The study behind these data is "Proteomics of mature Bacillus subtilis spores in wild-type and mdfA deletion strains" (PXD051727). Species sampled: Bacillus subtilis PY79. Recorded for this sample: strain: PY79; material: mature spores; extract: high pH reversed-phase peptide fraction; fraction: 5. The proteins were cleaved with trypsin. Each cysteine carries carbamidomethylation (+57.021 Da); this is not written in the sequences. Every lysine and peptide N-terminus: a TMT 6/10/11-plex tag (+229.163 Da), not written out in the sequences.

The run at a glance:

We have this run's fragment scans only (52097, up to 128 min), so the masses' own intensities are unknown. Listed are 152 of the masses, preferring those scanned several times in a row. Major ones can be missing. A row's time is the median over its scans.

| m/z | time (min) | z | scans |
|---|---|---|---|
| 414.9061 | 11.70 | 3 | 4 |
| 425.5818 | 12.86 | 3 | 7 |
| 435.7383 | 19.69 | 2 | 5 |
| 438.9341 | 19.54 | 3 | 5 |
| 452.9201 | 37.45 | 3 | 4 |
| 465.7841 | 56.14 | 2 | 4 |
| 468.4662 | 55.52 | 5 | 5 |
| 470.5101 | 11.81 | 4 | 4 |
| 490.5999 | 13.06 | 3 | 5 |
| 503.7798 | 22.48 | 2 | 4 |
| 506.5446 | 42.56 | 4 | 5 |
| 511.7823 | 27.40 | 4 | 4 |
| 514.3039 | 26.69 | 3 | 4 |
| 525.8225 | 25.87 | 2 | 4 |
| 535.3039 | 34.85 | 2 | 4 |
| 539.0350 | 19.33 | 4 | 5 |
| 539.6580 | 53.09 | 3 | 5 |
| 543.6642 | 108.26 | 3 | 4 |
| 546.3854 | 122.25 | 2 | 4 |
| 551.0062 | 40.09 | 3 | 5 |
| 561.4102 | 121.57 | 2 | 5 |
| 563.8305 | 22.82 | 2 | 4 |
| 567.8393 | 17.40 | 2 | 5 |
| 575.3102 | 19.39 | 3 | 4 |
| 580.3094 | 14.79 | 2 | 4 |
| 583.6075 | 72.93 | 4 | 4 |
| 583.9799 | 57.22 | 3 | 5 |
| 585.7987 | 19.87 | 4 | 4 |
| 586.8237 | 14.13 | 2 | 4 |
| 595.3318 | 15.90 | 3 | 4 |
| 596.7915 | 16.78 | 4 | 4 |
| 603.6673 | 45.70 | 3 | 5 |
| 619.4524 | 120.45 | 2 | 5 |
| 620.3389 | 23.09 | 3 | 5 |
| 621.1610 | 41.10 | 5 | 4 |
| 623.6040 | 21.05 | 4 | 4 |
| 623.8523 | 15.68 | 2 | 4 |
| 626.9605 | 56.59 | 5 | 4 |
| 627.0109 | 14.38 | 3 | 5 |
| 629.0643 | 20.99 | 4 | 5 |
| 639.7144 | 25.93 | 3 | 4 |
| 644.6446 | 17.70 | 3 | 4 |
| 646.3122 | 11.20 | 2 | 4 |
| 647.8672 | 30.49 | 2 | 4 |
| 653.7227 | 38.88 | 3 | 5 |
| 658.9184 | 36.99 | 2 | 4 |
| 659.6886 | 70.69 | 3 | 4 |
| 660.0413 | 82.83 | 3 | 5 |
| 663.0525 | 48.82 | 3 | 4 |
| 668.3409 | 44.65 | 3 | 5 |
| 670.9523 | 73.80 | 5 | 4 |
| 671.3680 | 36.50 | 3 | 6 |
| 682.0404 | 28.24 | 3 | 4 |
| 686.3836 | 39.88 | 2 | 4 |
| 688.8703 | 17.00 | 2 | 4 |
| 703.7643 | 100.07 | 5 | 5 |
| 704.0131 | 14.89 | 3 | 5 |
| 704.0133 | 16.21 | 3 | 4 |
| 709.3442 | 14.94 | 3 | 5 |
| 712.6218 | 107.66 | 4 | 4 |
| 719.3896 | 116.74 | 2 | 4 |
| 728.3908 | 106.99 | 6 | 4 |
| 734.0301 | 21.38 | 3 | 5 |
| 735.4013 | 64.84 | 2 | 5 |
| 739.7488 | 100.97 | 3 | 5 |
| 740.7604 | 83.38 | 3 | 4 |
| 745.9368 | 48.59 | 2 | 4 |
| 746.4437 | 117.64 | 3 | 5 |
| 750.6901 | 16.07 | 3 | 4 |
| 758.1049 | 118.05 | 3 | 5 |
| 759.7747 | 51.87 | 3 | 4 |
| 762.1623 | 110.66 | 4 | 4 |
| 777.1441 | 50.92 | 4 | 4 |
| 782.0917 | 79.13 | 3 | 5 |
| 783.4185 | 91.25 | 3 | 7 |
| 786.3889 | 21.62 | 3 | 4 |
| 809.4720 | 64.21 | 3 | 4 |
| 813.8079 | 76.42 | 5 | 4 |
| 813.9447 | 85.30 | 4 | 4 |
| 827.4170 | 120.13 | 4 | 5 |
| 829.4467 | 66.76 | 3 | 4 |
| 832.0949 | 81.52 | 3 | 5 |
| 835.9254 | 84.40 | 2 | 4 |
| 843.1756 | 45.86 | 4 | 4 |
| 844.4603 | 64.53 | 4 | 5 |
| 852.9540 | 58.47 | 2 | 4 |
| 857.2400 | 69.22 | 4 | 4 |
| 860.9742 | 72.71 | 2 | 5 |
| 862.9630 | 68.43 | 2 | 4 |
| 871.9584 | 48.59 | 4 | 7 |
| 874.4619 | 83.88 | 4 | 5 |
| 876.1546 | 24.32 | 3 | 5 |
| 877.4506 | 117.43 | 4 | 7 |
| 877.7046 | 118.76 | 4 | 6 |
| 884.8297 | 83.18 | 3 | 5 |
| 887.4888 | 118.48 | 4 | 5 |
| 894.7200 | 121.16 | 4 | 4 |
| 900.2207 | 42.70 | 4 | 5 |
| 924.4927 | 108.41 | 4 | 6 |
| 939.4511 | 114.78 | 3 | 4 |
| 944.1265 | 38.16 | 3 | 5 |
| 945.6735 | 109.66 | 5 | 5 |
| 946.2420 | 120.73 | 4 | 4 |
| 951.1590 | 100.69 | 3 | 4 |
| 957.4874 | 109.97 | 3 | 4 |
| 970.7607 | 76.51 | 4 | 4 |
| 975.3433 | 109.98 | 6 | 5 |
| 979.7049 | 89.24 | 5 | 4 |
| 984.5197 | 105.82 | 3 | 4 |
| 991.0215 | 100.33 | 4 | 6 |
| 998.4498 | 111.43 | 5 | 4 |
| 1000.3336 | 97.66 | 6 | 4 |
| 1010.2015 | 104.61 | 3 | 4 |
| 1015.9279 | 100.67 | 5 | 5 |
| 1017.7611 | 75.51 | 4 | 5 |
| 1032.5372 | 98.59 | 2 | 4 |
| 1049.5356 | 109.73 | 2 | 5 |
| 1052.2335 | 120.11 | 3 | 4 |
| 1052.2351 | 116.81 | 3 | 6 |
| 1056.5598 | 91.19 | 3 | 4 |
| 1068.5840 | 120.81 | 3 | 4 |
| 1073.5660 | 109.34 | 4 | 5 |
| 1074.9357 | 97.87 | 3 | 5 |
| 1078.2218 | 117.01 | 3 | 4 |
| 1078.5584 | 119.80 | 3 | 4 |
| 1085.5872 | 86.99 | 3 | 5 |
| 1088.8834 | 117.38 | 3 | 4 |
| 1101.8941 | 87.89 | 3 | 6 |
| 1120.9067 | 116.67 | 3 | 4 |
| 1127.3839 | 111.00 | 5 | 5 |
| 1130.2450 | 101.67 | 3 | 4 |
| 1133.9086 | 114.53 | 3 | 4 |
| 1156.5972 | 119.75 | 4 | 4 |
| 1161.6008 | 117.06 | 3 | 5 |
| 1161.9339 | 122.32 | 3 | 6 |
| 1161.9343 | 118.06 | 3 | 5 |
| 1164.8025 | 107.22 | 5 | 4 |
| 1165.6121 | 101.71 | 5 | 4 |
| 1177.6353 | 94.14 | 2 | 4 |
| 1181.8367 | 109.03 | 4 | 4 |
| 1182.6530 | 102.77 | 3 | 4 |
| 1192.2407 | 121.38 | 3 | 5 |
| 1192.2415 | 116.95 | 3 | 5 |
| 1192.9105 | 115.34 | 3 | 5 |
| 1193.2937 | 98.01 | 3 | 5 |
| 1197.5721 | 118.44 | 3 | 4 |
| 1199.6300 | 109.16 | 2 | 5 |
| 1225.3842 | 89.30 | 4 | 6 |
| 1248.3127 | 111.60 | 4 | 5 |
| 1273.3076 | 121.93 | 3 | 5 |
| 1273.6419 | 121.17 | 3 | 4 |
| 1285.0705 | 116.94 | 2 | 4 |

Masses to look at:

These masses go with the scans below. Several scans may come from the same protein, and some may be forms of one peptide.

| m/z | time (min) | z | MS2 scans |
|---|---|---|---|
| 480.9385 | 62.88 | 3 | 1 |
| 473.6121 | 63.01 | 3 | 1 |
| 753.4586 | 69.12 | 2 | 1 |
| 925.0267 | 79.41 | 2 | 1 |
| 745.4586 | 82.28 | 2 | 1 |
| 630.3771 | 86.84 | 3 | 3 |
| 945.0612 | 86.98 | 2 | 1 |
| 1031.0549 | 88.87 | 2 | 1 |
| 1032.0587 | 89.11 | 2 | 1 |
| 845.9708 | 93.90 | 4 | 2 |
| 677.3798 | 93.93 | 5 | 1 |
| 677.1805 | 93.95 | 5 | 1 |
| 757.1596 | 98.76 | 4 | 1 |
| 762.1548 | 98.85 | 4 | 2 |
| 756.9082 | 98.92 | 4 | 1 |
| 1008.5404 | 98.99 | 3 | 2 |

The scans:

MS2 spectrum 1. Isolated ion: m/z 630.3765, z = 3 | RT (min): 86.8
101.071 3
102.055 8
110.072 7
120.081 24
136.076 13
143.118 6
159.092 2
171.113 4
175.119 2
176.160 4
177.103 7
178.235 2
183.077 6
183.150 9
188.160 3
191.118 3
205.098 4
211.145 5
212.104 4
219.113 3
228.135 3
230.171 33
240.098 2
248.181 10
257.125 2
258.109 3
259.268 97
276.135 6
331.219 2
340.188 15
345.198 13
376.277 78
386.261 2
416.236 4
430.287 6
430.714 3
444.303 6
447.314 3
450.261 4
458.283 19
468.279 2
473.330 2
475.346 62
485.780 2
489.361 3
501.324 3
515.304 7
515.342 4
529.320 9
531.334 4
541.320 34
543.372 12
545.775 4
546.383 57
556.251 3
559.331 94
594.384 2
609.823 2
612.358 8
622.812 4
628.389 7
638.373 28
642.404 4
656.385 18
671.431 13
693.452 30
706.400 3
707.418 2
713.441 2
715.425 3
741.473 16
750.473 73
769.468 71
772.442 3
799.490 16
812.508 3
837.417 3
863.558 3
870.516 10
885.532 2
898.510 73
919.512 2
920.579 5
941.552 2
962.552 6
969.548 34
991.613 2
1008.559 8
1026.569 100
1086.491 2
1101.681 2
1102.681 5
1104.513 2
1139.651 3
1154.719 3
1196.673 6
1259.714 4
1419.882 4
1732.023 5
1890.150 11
Labelled peaks:
ion	m/z
imm. E	102.055
imm. F	120.081
internal GI-28	143.118
internal GI	171.113
internal GF-28	177.103
internal PI-28	183.150
internal FA-28	191.118
internal GF	205.098
internal PI	211.145
internal FA	219.113
internal GIG	228.135
intact tag	230.171
internal EAG-18	240.098
internal EAG	258.109
internal GFA	276.135
internal PIE	340.188
b1	345.198
y1	376.277
a2	430.287
b2	458.283
y2	475.346
a3	531.334
b3-18	541.320
y3	546.383
b3	559.331
a4	628.389
b4-18	638.373
b4	656.385
y4	693.452
y12-18^2	707.418
a5	741.473
y5	750.473
b5	769.468
y6	863.558
a6	870.516
b6	898.510
y7	920.579
a7	941.552
b7	969.548
y8	991.613
b8-18	1008.559
b8	1026.569
b9	1139.651
b10	1196.673
Match: DITPIEAGIGFAVK
Posterior probability: 99%
Protein: Aminomethyltransferase (gcvT, P54378)

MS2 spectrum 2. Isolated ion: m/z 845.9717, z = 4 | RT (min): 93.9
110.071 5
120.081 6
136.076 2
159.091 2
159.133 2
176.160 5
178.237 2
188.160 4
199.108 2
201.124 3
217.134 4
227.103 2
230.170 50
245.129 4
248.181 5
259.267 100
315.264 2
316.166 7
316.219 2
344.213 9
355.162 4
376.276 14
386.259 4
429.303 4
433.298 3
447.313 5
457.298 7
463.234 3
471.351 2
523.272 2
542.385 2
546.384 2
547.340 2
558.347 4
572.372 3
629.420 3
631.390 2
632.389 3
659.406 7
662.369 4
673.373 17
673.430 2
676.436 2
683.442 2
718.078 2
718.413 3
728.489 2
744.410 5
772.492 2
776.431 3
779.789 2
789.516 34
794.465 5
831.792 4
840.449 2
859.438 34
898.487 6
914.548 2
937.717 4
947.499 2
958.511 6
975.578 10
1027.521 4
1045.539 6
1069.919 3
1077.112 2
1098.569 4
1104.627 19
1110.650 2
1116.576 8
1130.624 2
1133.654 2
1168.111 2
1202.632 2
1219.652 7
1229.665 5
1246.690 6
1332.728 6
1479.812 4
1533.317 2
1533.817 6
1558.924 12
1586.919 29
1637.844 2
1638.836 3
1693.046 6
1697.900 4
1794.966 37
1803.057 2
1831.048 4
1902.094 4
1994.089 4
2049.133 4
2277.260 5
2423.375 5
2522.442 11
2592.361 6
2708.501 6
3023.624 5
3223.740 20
Labelled peaks:
ion	m/z
imm. F	120.081
internal IS	201.124
internal PF-28	217.134
intact tag	230.170
internal PF	245.129
internal PFA	316.166
a1	316.219
b1	344.213
y1	376.276
y5-18^2	386.259
a2	429.303
b2	457.298
internal PFAF	463.234
internal LK	471.351
internal ALK	542.385
b3	558.347
y3-17	572.372
internal SALK	629.420
y4-17	659.406
b4	673.373
y4	676.436
y15^3	718.078
y15^3 iso1	718.413
b5	744.410
y5-17	772.492
y5	789.516
y13-18^2	840.449
b6	859.438
b7	958.511
y7	975.578
b8-18	1027.521
b8	1045.539
b9-18	1098.569
y8	1104.627
b9	1116.576
b17-17^2	1130.624
y9-17	1202.632
y9	1219.652
b10	1229.665
y10	1332.728
y11	1479.812
y12-17	1533.817
a11	1558.924
b11	1586.919
y13	1697.900
y14	1794.966
a13	1803.057
b13	1831.048
b14	1902.094
b15	2049.133
b17	2277.260
y18	2423.375
y19	2522.442
b20	2592.361
y21	2708.501
Match: NLTDADVSALKPFAFIDEADISGRK
Posterior probability: 99%
Protein: Aminomethyltransferase (gcvT, P54378)

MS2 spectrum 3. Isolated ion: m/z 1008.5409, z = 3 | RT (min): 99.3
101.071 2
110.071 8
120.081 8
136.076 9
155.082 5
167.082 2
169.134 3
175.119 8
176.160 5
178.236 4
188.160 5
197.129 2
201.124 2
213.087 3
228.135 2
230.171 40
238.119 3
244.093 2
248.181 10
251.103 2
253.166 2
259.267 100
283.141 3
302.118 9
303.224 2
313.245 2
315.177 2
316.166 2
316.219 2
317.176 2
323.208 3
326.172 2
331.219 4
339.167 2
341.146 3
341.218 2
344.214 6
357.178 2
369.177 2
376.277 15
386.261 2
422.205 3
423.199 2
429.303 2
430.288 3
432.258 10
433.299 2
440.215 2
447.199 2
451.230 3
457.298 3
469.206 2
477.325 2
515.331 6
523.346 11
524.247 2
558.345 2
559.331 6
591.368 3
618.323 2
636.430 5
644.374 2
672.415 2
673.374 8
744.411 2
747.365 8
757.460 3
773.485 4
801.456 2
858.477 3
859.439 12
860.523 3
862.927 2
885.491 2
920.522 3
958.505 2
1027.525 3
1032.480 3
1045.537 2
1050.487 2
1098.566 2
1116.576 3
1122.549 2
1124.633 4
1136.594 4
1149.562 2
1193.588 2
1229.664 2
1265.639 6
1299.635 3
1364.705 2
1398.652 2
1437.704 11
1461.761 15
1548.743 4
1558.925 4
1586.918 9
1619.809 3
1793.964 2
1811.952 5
Relative to scan 2, this peptide measures about 357.26 Da lighter. The peaks in common include that scan's b4, b5, b6, b7, b8, b9, b10 and b11. Shifted by that mass: that scan's y5 to 432.258 (y4 here), y7 to 618.323 (y6 here), y8 to 747.365 (y7 here), y11 to 1122.549 (y10 here), y14 to 1437.704 (y13 here).
Labelled peaks:
ion	m/z
imm. F	120.081
y1	175.119
intact tag	230.171
internal PFA	316.166
a1	316.219
b1	344.214
a2	429.303
y4	432.258
b2	457.298
b3	558.345
y6	618.323
b4	673.374
b5	744.411
y7	747.365
b6	859.439
b7	958.505
b8-18	1027.525
b8	1045.537
b9-18	1098.566
b9	1116.576
y10	1122.549
y11	1193.588
b10	1229.664
y13	1437.704
a11	1558.925
b11	1586.918
Match: NLTDADVSALKPFAFIDEADISGR
Posterior probability: 99%
Protein: Aminomethyltransferase (gcvT, P54378)

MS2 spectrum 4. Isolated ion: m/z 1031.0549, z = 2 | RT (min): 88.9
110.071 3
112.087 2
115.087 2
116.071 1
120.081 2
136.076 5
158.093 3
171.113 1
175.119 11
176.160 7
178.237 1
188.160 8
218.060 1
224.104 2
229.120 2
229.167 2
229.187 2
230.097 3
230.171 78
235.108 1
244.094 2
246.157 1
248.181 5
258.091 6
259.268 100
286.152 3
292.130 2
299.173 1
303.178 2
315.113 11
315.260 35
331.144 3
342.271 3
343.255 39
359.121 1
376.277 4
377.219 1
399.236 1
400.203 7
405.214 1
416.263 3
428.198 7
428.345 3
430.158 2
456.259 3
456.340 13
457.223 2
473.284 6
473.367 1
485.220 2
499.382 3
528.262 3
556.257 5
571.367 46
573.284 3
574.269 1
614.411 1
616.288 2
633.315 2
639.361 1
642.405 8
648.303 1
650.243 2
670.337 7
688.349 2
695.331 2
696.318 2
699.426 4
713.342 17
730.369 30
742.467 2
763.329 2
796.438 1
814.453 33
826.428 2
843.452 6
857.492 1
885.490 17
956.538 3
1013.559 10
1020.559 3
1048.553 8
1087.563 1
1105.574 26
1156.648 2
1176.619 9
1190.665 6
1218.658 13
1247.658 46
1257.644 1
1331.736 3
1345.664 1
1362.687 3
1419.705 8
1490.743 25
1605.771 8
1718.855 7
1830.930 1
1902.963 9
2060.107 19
Labelled peaks:
ion	m/z
imm. R-17	112.087
imm. Y	136.076
y1-17	158.093
internal GL	171.113
y1	175.119
internal CG	218.060
internal ID	229.120
internal PC-28	230.097
intact tag	230.171
internal AY	235.108
internal DAG	244.094
y2	246.157
internal PC	258.091
y3-17	286.152
internal AYG	292.130
internal GLGA	299.173
y3	303.178
internal PCG	315.113
a1	315.260
internal CGL	331.144
b1	343.255
internal DAGD	359.121
y4-17	399.236
internal AYGL	405.214
y4	416.263
internal IPCG	428.198
a2	428.345
y5-17	456.259
b2	456.340
y5	473.284
internal PCGLG	485.220
internal PCGLGA	556.257
b3	571.367
a4	614.411
y6-17	616.288
y6	633.315
b4	642.405
b5	699.426
y7-17	713.342
y7	730.369
b6-18	796.438
b6	814.453
y8-17	826.428
y8	843.452
a7	857.492
b7	885.490
y9	956.538
y10	1013.559
a8	1020.559
b8	1048.553
b9-18	1087.563
b9	1105.574
y11	1176.619
a10	1190.665
b10	1218.658
y12	1247.658
b11	1331.736
y13-17	1345.664
y13	1362.687
y14	1419.705
y15	1490.743
y16	1605.771
y17	1718.855
Match: IIDAGDAYGLIPCGLGAR
Posterior probability: 99%
Protein: Aminomethyltransferase (gcvT, P54378)

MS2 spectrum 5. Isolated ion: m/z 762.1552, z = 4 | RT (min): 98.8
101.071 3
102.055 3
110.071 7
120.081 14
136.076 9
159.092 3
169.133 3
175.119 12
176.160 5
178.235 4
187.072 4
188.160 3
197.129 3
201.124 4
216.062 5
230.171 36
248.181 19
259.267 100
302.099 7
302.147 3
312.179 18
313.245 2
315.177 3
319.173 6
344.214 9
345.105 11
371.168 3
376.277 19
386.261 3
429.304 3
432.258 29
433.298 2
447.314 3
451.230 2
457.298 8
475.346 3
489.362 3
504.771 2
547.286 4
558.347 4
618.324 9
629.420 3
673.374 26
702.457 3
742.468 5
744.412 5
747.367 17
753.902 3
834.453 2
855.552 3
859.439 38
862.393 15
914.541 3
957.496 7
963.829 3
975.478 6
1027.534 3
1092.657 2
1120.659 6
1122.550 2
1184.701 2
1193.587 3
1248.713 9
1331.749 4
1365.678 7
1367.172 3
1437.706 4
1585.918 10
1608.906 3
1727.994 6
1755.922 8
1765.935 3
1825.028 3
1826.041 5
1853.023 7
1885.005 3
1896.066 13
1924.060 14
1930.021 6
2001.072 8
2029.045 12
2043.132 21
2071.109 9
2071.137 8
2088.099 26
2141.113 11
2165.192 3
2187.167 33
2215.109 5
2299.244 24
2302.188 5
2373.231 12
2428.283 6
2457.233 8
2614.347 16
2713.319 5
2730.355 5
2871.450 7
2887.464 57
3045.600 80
Labelled peaks: nothing assigned
Match: unknown

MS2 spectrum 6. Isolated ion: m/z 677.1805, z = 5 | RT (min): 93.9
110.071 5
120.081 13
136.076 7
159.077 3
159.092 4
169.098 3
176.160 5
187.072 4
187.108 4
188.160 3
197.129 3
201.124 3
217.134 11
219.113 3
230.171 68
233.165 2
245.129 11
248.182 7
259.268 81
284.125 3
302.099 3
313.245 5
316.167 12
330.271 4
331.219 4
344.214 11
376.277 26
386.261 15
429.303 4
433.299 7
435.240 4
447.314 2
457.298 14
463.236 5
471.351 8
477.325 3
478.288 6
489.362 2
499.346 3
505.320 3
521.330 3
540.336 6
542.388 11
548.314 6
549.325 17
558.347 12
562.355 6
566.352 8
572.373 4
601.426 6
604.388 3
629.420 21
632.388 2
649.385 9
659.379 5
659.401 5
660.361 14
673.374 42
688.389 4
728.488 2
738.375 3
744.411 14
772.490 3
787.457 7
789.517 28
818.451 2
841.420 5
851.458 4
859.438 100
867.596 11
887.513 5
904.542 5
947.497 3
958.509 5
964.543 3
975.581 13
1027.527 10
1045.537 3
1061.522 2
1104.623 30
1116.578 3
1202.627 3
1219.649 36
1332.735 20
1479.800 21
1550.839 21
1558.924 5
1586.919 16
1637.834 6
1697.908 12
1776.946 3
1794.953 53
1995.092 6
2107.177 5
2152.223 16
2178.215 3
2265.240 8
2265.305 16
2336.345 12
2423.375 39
Labelled peaks:
ion	m/z
imm. F	120.081
internal SA	159.077
internal VS-18	169.098
internal DA	187.072
internal VS	187.108
internal IS	201.124
internal PF-28	217.134
internal FA	219.113
intact tag	230.171
internal PF	245.129
internal DAD	302.099
internal PFA	316.167
b1	344.214
y1	376.277
a2	429.303
b2	457.298
internal PFAF	463.236
internal LK	471.351
b3-18	540.336
internal ALK	542.388
b3	558.347
y3-17	572.373
internal SALK	629.420
y4-17	659.401
b4	673.374
b5	744.411
y5-17	772.490
y5	789.517
b6-18	841.420
b6	859.438
y6-17	887.513
y6	904.542
b7	958.509
y7	975.581
b8-18	1027.527
b8	1045.537
y8	1104.623
b9	1116.578
y9-17	1202.627
y9	1219.649
y10	1332.735
y11	1479.800
y12	1550.839
a11	1558.924
b11	1586.919
y13	1697.908
y14-18	1776.946
y14	1794.953
y15	2152.223
y16	2265.305
y17	2336.345
y18	2423.375
Match: NLTDADVSALKPFAFIDEADISGRK via the M+1 peak
Posterior probability: 98%
Protein: Aminomethyltransferase (gcvT, P54378)

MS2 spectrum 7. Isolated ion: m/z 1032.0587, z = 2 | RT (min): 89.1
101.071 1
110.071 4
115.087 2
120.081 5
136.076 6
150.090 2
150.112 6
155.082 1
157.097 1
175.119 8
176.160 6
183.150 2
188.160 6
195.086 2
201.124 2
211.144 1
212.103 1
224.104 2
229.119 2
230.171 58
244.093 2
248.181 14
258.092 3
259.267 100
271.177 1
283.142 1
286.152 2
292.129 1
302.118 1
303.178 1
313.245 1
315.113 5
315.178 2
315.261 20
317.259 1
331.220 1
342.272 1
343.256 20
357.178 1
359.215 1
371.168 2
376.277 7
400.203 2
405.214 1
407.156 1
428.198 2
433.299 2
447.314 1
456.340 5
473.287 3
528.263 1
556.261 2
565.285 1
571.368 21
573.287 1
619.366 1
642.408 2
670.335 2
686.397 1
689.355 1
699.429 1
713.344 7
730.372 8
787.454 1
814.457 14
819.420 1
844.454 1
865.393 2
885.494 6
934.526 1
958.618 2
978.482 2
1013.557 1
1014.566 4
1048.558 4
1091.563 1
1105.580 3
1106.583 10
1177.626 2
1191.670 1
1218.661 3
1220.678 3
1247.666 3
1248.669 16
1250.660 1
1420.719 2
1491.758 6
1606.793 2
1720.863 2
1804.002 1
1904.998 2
Labelled peaks:
ion	m/z
imm. Y	136.076
y1	175.119
intact tag	230.171
internal DAG	244.093
y3-17	286.152
internal AYG	292.129
y3	303.178
internal PCG	315.113
a1	315.261
b1	343.256
internal IDAG	357.178
internal AYGL	405.214
internal GDAY	407.156
internal IPCG	428.198
b2	456.340
y5	473.287
internal PCGLGA	556.261
b3	571.368
b4	642.408
b5	699.429
y7-17	713.344
y7	730.372
b6	814.457
b7	885.494
y10	1013.557
y10 iso1	1014.566
b8	1048.558
b9	1105.580
b9 iso1	1106.583
b10	1218.661
y12	1247.666
y12 iso1	1248.669
Match: IIDAGDAYGLIPCGLGAR via the M+2 peak
Posterior probability: 99%
Protein: Aminomethyltransferase (gcvT, P54378)

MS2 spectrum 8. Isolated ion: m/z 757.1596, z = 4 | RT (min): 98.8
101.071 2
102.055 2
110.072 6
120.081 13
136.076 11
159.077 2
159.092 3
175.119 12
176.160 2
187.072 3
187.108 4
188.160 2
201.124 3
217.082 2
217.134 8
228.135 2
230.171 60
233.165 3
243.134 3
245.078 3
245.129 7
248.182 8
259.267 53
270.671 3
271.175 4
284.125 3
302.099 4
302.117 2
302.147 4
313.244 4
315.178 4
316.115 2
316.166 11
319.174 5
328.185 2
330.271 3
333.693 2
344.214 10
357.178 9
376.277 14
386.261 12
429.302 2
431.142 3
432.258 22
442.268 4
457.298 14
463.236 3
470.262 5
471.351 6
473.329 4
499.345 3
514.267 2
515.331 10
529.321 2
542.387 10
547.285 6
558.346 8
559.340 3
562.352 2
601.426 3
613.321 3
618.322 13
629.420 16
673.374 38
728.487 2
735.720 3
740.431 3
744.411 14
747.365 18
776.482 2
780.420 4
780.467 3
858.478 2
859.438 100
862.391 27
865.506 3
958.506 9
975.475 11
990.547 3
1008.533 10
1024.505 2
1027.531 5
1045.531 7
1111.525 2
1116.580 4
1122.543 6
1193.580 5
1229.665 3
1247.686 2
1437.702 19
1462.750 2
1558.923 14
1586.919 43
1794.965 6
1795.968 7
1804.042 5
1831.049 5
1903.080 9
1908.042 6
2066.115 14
Labelled peaks:
ion	m/z
imm. E	102.055
imm. F	120.081
internal SA	159.077
y1	175.119
internal DA	187.072
internal VS	187.108
internal IS	201.124
internal TD	217.082
internal PF-28	217.134
intact tag	230.171
internal DE	245.078
internal PF	245.129
internal DAD	302.099
y3-17	302.147
internal DEA	316.115
internal PFA	316.166
y3	319.174
b1	344.214
a2	429.302
internal DEAD	431.142
y4	432.258
b2	457.298
internal PFAF	463.236
internal LK	471.351
internal ALK	542.387
y5	547.285
b3	558.346
y6	618.322
internal SALK	629.420
b4	673.374
b5	744.411
y7	747.365
b6	859.438
y8	862.391
b7	958.506
y9	975.475
b8-18	1027.531
b8	1045.531
b9	1116.580
y10	1122.543
y11	1193.580
b10	1229.665
y13	1437.702
a11	1558.923
b11	1586.919
y14	1794.965
y14 iso1	1795.968
b13	1831.049
y15	1908.042
y17	2066.115
Match: NLTDADVSALKPFAFIDEADISGR via the M+2 peak
Posterior probability: 99%
Protein: Aminomethyltransferase (gcvT, P54378)

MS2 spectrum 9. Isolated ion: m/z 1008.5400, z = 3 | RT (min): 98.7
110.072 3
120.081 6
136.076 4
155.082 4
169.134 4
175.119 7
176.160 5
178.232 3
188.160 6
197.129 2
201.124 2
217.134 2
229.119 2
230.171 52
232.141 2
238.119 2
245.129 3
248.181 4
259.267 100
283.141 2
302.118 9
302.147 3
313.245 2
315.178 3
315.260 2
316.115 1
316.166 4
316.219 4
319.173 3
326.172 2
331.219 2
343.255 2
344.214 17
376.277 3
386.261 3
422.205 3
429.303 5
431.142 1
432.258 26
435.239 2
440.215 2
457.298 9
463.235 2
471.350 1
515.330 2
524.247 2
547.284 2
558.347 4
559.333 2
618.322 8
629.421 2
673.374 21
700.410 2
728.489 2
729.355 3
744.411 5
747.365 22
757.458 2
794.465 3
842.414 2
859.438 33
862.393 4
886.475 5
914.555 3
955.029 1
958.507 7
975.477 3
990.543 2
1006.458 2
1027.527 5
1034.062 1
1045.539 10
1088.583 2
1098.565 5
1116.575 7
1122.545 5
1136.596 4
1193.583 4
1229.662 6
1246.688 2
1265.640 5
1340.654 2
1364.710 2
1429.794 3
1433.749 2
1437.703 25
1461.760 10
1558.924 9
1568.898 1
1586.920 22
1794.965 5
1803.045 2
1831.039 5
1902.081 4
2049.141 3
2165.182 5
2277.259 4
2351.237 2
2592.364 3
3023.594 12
Same precursor as scan 3. Shared peaks include that scan's b11, y1, y4, y6, y7, y10, y11 and y13.
Labelled peaks:
ion	m/z
imm. F	120.081
y1	175.119
internal IS	201.124
internal PF-28	217.134
internal ID	229.119
intact tag	230.171
y2	232.141
internal PF	245.129
y3-17	302.147
internal DEA	316.115
internal PFA	316.166
a1	316.219
y3	319.173
b1	344.214
a2	429.303
internal DEAD	431.142
y4	432.258
b2	457.298
internal PFAF	463.235
internal LK	471.350
y5	547.284
b3	558.347
y6	618.322
internal SALK	629.421
b4	673.374
y7-18	729.355
b5	744.411
y7	747.365
b6-17	842.414
b6	859.438
y8	862.393
b7	958.507
y9	975.477
b8-18	1027.527
b8	1045.539
a9	1088.583
b9-18	1098.565
b9	1116.575
y10	1122.545
y11	1193.583
b10	1229.662
y12	1340.654
y13	1437.703
a11	1558.924
b11-18	1568.898
b11	1586.920
y14	1794.965
a13	1803.045
b13	1831.039
b14	1902.081
b15	2049.141
y18	2165.182
b17	2277.259
y20	2351.237
b20	2592.364
Match: NLTDADVSALKPFAFIDEADISGR
Posterior probability: 99%
Protein: Aminomethyltransferase (gcvT, P54378)

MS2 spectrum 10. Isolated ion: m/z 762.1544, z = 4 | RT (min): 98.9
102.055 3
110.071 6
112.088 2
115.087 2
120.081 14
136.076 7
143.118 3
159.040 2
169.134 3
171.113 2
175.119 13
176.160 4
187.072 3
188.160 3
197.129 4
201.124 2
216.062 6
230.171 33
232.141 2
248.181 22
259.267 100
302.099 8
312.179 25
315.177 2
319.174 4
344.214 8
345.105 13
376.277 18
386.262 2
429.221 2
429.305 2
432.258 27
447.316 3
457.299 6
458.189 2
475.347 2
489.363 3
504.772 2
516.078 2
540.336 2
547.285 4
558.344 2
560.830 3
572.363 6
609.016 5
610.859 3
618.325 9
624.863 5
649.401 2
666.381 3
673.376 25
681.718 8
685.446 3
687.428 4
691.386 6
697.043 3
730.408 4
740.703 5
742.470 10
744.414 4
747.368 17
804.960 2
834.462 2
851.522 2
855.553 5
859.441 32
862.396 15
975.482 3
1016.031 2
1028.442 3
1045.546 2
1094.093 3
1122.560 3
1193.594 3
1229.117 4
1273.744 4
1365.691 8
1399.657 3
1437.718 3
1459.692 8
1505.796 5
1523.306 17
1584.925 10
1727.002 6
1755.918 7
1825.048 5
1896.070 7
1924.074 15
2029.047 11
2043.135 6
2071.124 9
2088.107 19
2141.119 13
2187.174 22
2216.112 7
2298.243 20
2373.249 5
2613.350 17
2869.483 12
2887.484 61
Labelled peaks: nothing assigned
Match: no peptide assigned

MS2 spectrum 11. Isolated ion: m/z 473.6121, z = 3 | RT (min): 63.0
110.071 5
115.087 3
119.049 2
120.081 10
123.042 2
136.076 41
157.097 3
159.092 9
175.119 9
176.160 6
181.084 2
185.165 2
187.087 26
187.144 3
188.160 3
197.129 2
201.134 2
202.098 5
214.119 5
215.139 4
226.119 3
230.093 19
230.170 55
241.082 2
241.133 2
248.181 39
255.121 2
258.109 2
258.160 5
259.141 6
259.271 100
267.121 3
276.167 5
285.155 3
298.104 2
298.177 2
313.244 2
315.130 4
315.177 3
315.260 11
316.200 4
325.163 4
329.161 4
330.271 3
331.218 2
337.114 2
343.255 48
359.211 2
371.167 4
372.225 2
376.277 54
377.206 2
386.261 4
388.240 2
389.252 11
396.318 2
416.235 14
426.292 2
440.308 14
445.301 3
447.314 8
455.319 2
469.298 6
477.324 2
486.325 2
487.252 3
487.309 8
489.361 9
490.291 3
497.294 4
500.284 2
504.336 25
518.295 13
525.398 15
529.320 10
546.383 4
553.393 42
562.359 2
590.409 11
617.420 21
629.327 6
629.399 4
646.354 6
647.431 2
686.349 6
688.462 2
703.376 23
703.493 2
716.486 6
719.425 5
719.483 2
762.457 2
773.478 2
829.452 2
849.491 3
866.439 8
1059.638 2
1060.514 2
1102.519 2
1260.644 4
Labelled peaks:
ion	m/z
imm. Y	136.076
y1	175.119
intact tag	230.170
y2-18	258.160
y2-17	259.141
y2	276.167
internal GQE	315.130
a1	315.260
b1	343.255
y3-17	372.225
y3	389.252
b2	440.308
y4-18	500.284
y4	518.295
a3	525.398
b3	553.393
y5-17	629.327
y5	646.354
y6-17	686.349
y6	703.376
b5	773.478
y7	866.439
Match: LPLYGQELTR
Posterior probability: 99%
Protein: Aminomethyltransferase (gcvT, P54378)

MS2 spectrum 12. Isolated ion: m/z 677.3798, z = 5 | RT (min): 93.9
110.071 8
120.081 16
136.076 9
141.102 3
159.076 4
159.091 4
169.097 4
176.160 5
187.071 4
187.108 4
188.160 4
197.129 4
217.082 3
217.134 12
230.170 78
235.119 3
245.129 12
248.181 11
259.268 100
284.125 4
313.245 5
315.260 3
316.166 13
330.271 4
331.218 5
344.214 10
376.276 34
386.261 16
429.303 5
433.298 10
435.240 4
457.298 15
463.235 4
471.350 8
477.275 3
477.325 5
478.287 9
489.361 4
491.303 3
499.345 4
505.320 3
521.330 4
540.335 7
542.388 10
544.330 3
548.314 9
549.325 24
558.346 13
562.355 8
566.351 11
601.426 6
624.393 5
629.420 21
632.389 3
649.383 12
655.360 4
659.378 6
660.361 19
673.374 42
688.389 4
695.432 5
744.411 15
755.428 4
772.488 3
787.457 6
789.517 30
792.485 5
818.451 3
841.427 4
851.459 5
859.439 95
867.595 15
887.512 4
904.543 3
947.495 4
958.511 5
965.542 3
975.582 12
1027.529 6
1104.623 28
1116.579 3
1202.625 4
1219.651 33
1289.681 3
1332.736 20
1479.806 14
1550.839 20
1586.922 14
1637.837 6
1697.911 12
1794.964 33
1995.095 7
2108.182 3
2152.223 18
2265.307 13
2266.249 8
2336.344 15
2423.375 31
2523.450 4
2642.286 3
Labelled peaks:
ion	m/z
imm. F	120.081
internal SA	159.076
internal VS-18	169.097
internal DA	187.071
internal VS	187.108
internal TD	217.082
internal PF-28	217.134
intact tag	230.170
internal PF	245.129
internal PFA	316.166
b1	344.214
y1	376.276
y5-18^2	386.261
a2	429.303
b2	457.298
internal PFAF	463.235
internal LK	471.350
b3-18	540.335
internal ALK	542.388
b3	558.346
internal SALK	629.420
b4-18	655.360
b4	673.374
b5	744.411
y5-17	772.488
y5	789.517
b6-18	841.427
b6	859.439
y6-17	887.512
y6	904.543
b7	958.511
y7	975.582
b8-18	1027.529
y8	1104.623
b9	1116.579
y9-17	1202.625
y9	1219.651
y10	1332.736
y11	1479.806
y12	1550.839
b11	1586.922
y13	1697.911
y14	1794.964
y15	2152.223
y16	2265.307
y17	2336.344
y18	2423.375
Match: NLTDADVSALKPFAFIDEADISGRK via the M+2 peak
Posterior probability: 98%
Protein: Aminomethyltransferase (gcvT, P54378)

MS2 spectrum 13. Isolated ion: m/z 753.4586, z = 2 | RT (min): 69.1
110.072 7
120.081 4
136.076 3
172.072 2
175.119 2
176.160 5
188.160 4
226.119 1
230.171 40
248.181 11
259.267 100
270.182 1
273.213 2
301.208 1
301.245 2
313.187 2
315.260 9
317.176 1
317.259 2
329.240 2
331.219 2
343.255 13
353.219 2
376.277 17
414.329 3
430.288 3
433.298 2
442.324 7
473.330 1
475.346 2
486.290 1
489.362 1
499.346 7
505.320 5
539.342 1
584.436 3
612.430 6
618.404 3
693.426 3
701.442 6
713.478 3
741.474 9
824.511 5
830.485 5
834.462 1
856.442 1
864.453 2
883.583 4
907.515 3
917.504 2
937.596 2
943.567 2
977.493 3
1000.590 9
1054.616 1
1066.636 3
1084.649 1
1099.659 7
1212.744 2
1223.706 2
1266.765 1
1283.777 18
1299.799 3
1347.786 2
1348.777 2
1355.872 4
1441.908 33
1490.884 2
Labelled peaks:
ion	m/z
intact tag	230.171
a1	315.260
b1	343.255
y1	376.277
a2	414.329
b2	442.324
b3	499.346
y2	505.320
a4	584.436
b4	612.430
y3	618.404
y4-64	701.442
a5	713.478
b5	741.474
b6-64	824.511
y5-64	830.485
b7-64	937.596
y6-64	943.567
y7-64	1000.590
b8-64	1066.636
y8-64	1099.659
Match: LVGLEM[Oxidation]IEK
Posterior probability: 90%
Protein: Aminomethyltransferase (gcvT, P54378)

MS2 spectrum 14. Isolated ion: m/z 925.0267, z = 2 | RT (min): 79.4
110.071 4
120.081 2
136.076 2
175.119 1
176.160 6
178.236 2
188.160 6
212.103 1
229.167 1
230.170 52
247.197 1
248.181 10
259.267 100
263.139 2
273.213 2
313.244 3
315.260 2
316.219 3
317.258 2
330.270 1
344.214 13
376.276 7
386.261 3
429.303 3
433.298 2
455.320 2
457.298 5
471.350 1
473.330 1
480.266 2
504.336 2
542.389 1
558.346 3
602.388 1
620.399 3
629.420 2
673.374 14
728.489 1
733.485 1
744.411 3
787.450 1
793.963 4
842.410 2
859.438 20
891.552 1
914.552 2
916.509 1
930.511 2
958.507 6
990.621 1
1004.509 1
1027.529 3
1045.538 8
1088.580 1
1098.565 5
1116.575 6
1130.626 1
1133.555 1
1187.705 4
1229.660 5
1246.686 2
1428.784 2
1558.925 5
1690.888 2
Against scan 9, the neutral mass is about 1174.56 Da lighter. Recurring here: that scan's b3, b4, b5, b6, b7, b8, b9 and b10. Shifted by that mass: that scan's y13 to 263.139 (y2 here), y14 to 620.399 (y3 here), y18 to 990.621 (y7 here).
Labelled peaks:
ion	m/z
imm. F	120.081
intact tag	230.170
y2	263.139
a1	316.219
b1	344.214
a2	429.303
b2	457.298
internal ALK	542.389
b3	558.346
y3-18	602.388
y3	620.399
internal SALK	629.420
b4	673.374
y4	733.485
b5	744.411
b11^2	793.963
b6-17	842.410
b6	859.438
y6	891.552
precursor-17^2	916.509
a7	930.511
b7	958.507
y7	990.621
b8-18	1027.529
b8	1045.538
a9	1088.580
b9-18	1098.565
b9	1116.575
b10	1229.660
Match: NLTDADVSALKPF
Posterior probability: 99%
Protein: Aminomethyltransferase (gcvT, P54378)

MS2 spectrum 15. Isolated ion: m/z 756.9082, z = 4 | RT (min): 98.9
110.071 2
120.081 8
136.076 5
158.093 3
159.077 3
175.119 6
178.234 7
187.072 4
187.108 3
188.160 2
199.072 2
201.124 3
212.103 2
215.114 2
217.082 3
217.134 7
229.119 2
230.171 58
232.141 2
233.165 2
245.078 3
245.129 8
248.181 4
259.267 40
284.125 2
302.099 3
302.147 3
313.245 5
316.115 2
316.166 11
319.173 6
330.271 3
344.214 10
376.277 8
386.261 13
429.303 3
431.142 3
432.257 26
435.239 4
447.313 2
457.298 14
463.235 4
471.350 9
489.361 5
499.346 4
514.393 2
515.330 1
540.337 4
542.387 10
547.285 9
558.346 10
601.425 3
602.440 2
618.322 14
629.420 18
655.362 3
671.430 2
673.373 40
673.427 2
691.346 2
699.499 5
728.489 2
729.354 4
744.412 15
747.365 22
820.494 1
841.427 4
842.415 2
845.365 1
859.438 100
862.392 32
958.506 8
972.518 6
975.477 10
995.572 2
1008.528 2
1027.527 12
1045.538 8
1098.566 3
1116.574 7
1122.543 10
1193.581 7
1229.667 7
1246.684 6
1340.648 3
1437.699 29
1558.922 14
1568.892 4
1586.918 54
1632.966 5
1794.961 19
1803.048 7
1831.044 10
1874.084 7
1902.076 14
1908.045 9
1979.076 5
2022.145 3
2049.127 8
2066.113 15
Labelled peaks:
ion	m/z
imm. F	120.081
y1-17	158.093
internal SA	159.077
y1	175.119
internal DA	187.072
internal VS	187.108
internal TD-18	199.072
internal IS	201.124
y2-17	215.114
internal TD	217.082
internal PF-28	217.134
internal ID	229.119
intact tag	230.171
y2	232.141
internal DE	245.078
internal PF	245.129
internal DAD	302.099
y3-17	302.147
internal DEA	316.115
internal PFA	316.166
y3	319.173
b1	344.214
a2	429.303
internal DEAD	431.142
y4	432.257
b2	457.298
internal PFAF	463.235
internal LK	471.350
b3-18	540.337
internal ALK	542.387
y5	547.285
b3	558.346
y6	618.322
internal SALK	629.420
b4-18	655.362
b4	673.373
internal KPFA	673.427
internal PFAFID	691.346
y7-18	729.354
b5	744.412
y7	747.365
b6-18	841.427
b6-17	842.415
y8-17	845.365
b6	859.438
y8	862.392
b7	958.506
y9	975.477
b8-18	1027.527
b8	1045.538
b9-18	1098.566
b9	1116.574
y10	1122.543
y11	1193.581
b10	1229.667
y12	1340.648
y13	1437.699
a11	1558.922
b11	1586.918
y14	1794.961
a13	1803.048
b13	1831.044
a14	1874.084
b14	1902.076
y15	1908.045
y16	1979.076
y17	2066.113
Match: NLTDADVSALKPFAFIDEADISGR via the M+1 peak
Posterior probability: 99%
Protein: Aminomethyltransferase (gcvT, P54378)

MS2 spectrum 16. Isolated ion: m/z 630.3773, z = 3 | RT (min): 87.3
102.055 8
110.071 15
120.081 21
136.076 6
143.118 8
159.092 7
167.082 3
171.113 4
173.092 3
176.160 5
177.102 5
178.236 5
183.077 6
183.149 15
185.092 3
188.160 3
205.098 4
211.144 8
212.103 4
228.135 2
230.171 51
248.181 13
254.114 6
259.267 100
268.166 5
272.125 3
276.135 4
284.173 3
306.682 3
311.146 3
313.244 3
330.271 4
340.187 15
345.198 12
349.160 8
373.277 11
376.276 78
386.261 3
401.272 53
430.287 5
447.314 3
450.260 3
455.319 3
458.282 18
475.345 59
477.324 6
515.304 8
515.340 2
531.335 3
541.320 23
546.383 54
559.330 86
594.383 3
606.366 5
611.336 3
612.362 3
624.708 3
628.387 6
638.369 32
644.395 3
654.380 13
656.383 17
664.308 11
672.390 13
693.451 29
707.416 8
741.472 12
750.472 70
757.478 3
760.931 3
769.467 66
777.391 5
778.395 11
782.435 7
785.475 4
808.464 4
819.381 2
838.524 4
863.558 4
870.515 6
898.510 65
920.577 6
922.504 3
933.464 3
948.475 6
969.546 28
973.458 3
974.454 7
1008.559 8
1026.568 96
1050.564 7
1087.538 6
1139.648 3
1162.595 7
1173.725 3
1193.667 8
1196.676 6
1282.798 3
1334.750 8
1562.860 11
The same precursor as scan 1 and at about the same time. The peaks in common include scan 1's b10, y1, y2, y3, y4, y5, y6 and y7.
Labelled peaks:
ion	m/z
imm. E	102.055
imm. F	120.081
internal GI-28	143.118
internal GI	171.113
internal GF-28	177.102
internal PI-28	183.149
internal GF	205.098
internal PI	211.144
internal GIG	228.135
intact tag	230.171
internal GFA	276.135
internal PIE	340.187
b1	345.198
y1	376.276
a2	430.287
b2	458.282
y2	475.345
a3	531.335
b3-18	541.320
y3	546.383
b3	559.330
precursor-17^3	624.708
a4	628.387
b4-18	638.369
b4	656.383
y4	693.451
y12-18^2	707.416
a5	741.472
y5	750.472
b5	769.467
y6	863.558
a6	870.515
b6	898.510
y7	920.577
b7	969.546
b8-18	1008.559
b8	1026.568
b9	1139.648
b10	1196.676
Match: DITPIEAGIGFAVK
Posterior probability: 99%
Protein: Aminomethyltransferase (gcvT, P54378)

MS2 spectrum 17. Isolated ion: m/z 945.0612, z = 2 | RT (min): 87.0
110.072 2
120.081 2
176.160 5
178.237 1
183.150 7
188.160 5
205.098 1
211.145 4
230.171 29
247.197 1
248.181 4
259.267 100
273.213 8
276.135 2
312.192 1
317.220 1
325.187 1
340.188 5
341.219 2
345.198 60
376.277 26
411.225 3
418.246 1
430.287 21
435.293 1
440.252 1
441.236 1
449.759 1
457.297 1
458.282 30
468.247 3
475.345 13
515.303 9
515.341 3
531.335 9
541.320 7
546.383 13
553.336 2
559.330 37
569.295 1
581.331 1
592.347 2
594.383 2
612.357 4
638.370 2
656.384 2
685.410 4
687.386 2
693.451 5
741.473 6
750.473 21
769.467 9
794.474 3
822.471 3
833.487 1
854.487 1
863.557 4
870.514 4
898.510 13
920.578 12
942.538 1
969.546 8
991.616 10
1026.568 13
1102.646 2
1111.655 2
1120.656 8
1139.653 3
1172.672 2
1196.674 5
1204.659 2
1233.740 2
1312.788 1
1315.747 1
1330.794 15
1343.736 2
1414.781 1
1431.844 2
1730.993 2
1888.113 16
The same neutral mass as scan 1, in a different charge state and at about the same time. The peaks in common include scan 1's y1, y2, y3, y4, y5, y6, y7 and y8.
Labelled peaks:
ion	m/z
imm. F	120.081
internal PI-28	183.150
internal GF	205.098
internal PI	211.145
intact tag	230.171
internal GFA	276.135
internal ITP	312.192
internal PIE	340.188
b1	345.198
y1	376.277
internal PIEA	411.225
a2	430.287
internal TPIE	441.236
b2	458.282
internal PIEAG	468.247
y2	475.345
a3	531.335
b3-18	541.320
y3	546.383
b3	559.330
internal PIEAGI	581.331
b4-18	638.370
b4	656.384
y4	693.451
a5	741.473
y5	750.473
b5	769.467
y6	863.557
a6	870.514
b6	898.510
y7	920.578
b7	969.546
y8	991.616
b8	1026.568
y9-18	1102.646
a9	1111.655
y9	1120.656
b9	1139.653
b10	1196.674
y10	1233.740
y11-18	1312.788
a11	1315.747
y11	1330.794
b11	1343.736
b12	1414.781
y12	1431.844
Match: DITPIEAGIGFAVK
Posterior probability: 99%
Protein: Aminomethyltransferase (gcvT, P54378)

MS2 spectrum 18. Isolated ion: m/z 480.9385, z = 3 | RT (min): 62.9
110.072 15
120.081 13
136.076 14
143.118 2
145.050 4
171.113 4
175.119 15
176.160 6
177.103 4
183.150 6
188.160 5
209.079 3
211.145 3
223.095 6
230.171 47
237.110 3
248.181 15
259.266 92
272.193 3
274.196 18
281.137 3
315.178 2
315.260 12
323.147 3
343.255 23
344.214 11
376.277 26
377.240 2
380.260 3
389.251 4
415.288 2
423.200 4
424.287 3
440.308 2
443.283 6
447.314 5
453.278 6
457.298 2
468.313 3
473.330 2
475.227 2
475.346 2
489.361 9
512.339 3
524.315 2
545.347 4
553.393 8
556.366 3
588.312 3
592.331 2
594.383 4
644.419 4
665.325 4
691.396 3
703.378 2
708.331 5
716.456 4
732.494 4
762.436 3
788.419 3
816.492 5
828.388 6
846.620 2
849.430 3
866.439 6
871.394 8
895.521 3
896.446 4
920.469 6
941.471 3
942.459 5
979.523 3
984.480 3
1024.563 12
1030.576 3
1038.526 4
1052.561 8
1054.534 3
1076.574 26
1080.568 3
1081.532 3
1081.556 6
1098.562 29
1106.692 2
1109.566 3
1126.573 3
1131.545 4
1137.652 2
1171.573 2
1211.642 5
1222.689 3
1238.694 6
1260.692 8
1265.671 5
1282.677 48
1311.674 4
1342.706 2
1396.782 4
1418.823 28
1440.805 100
Against scan 11, the neutral mass is about 21.98 Da heavier. Recurring here: scan 11's b1, b2, b3, y1 and y3.
Labelled peaks:
ion	m/z
imm. Y	136.076
y1	175.119
intact tag	230.171
a1	315.260
b1	343.255
y3	389.251
b2	440.308
b3	553.393
y6-17	708.331
b4	716.456
y7-17	871.394
y8-17	984.480
a7	1024.563
b7	1052.561
y9-17	1081.532
y9	1098.562
precursor	1440.805
Match: LPLYGQELTR with a sodium ion in place of a proton (+21.982 Da); the site is not settled
Posterior probability: 90%
Protein: Aminomethyltransferase (gcvT, P54378)

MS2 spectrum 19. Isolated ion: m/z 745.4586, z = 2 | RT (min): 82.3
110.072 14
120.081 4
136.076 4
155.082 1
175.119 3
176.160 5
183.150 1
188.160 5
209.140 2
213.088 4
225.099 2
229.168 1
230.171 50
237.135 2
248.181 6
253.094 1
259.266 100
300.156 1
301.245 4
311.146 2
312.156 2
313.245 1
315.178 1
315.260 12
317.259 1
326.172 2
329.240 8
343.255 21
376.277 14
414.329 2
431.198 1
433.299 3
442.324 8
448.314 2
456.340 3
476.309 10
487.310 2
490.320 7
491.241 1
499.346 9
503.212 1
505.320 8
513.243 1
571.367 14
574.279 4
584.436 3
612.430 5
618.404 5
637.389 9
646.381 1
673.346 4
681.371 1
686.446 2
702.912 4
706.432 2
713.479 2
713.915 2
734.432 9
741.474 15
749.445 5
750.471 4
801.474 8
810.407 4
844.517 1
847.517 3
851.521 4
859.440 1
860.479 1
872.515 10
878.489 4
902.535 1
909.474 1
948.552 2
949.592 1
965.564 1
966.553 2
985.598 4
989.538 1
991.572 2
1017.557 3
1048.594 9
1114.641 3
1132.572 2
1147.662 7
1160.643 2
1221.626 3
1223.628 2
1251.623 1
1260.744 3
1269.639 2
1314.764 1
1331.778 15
Compared with scan 13, this peptide measures about 16.00 Da lighter. The peaks in common include scan 13's b1, b2, b3, b4, b5, y1, y2 and y3.
Labelled peaks:
ion	m/z
intact tag	230.171
internal GLE	300.156
a1	315.260
b1	343.255
y1	376.277
a2	414.329
internal GLEM	431.198
b2	442.324
y2-18	487.310
b3	499.346
y2	505.320
a4	584.436
b4	612.430
y3	618.404
a5	713.479
b5	741.474
y4	749.445
a6	844.517
y5-18	860.479
b6	872.515
y5	878.489
b7	985.598
y6	991.572
y7	1048.594
b8	1114.641
y8	1147.662
Match: LVGLEMIEK
Posterior probability: 99%
Protein: Aminomethyltransferase (gcvT, P54378)

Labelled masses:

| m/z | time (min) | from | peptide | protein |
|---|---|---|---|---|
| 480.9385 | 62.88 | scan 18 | LPLYGQELTR, carrying a sodium ion in place of a proton (+21.982 Da) at an undetermined site | gcvT |
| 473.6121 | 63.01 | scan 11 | LPLYGQELTR | gcvT |
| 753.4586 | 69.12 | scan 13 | LVGLEM[Oxidation]IEK | gcvT |
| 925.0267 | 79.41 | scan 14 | NLTDADVSALKPF | gcvT |
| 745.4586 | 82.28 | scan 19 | LVGLEMIEK | gcvT |
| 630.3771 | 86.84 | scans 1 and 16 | DITPIEAGIGFAVK | gcvT |
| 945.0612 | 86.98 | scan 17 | DITPIEAGIGFAVK | gcvT |
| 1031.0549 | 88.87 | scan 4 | IIDAGDAYGLIPCGLGAR | gcvT |
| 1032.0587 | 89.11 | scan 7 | IIDAGDAYGLIPCGLGAR via the M+2 peak | gcvT |
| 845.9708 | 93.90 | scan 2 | NLTDADVSALKPFAFIDEADISGRK | gcvT |
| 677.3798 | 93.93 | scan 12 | NLTDADVSALKPFAFIDEADISGRK via the M+2 peak | gcvT |
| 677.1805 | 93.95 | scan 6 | NLTDADVSALKPFAFIDEADISGRK via the M+1 peak | gcvT |
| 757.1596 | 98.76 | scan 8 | NLTDADVSALKPFAFIDEADISGR via the M+2 peak | gcvT |
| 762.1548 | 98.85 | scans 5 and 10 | unassigned | - |
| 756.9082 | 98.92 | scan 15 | NLTDADVSALKPFAFIDEADISGR via the M+1 peak | gcvT |
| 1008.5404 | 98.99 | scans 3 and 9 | NLTDADVSALKPFAFIDEADISGR | gcvT |

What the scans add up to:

- Scans 1, 2, 3, 4, 6, 7, 8, 9, 11, 12, 13, 14, 15, 16, 17, 18 and 19: 7 peptides of Aminomethyltransferase (gcvT, P54378). These scans cover residues 157-181, 211-228, 237-260 and 285-293 of its 362 residues.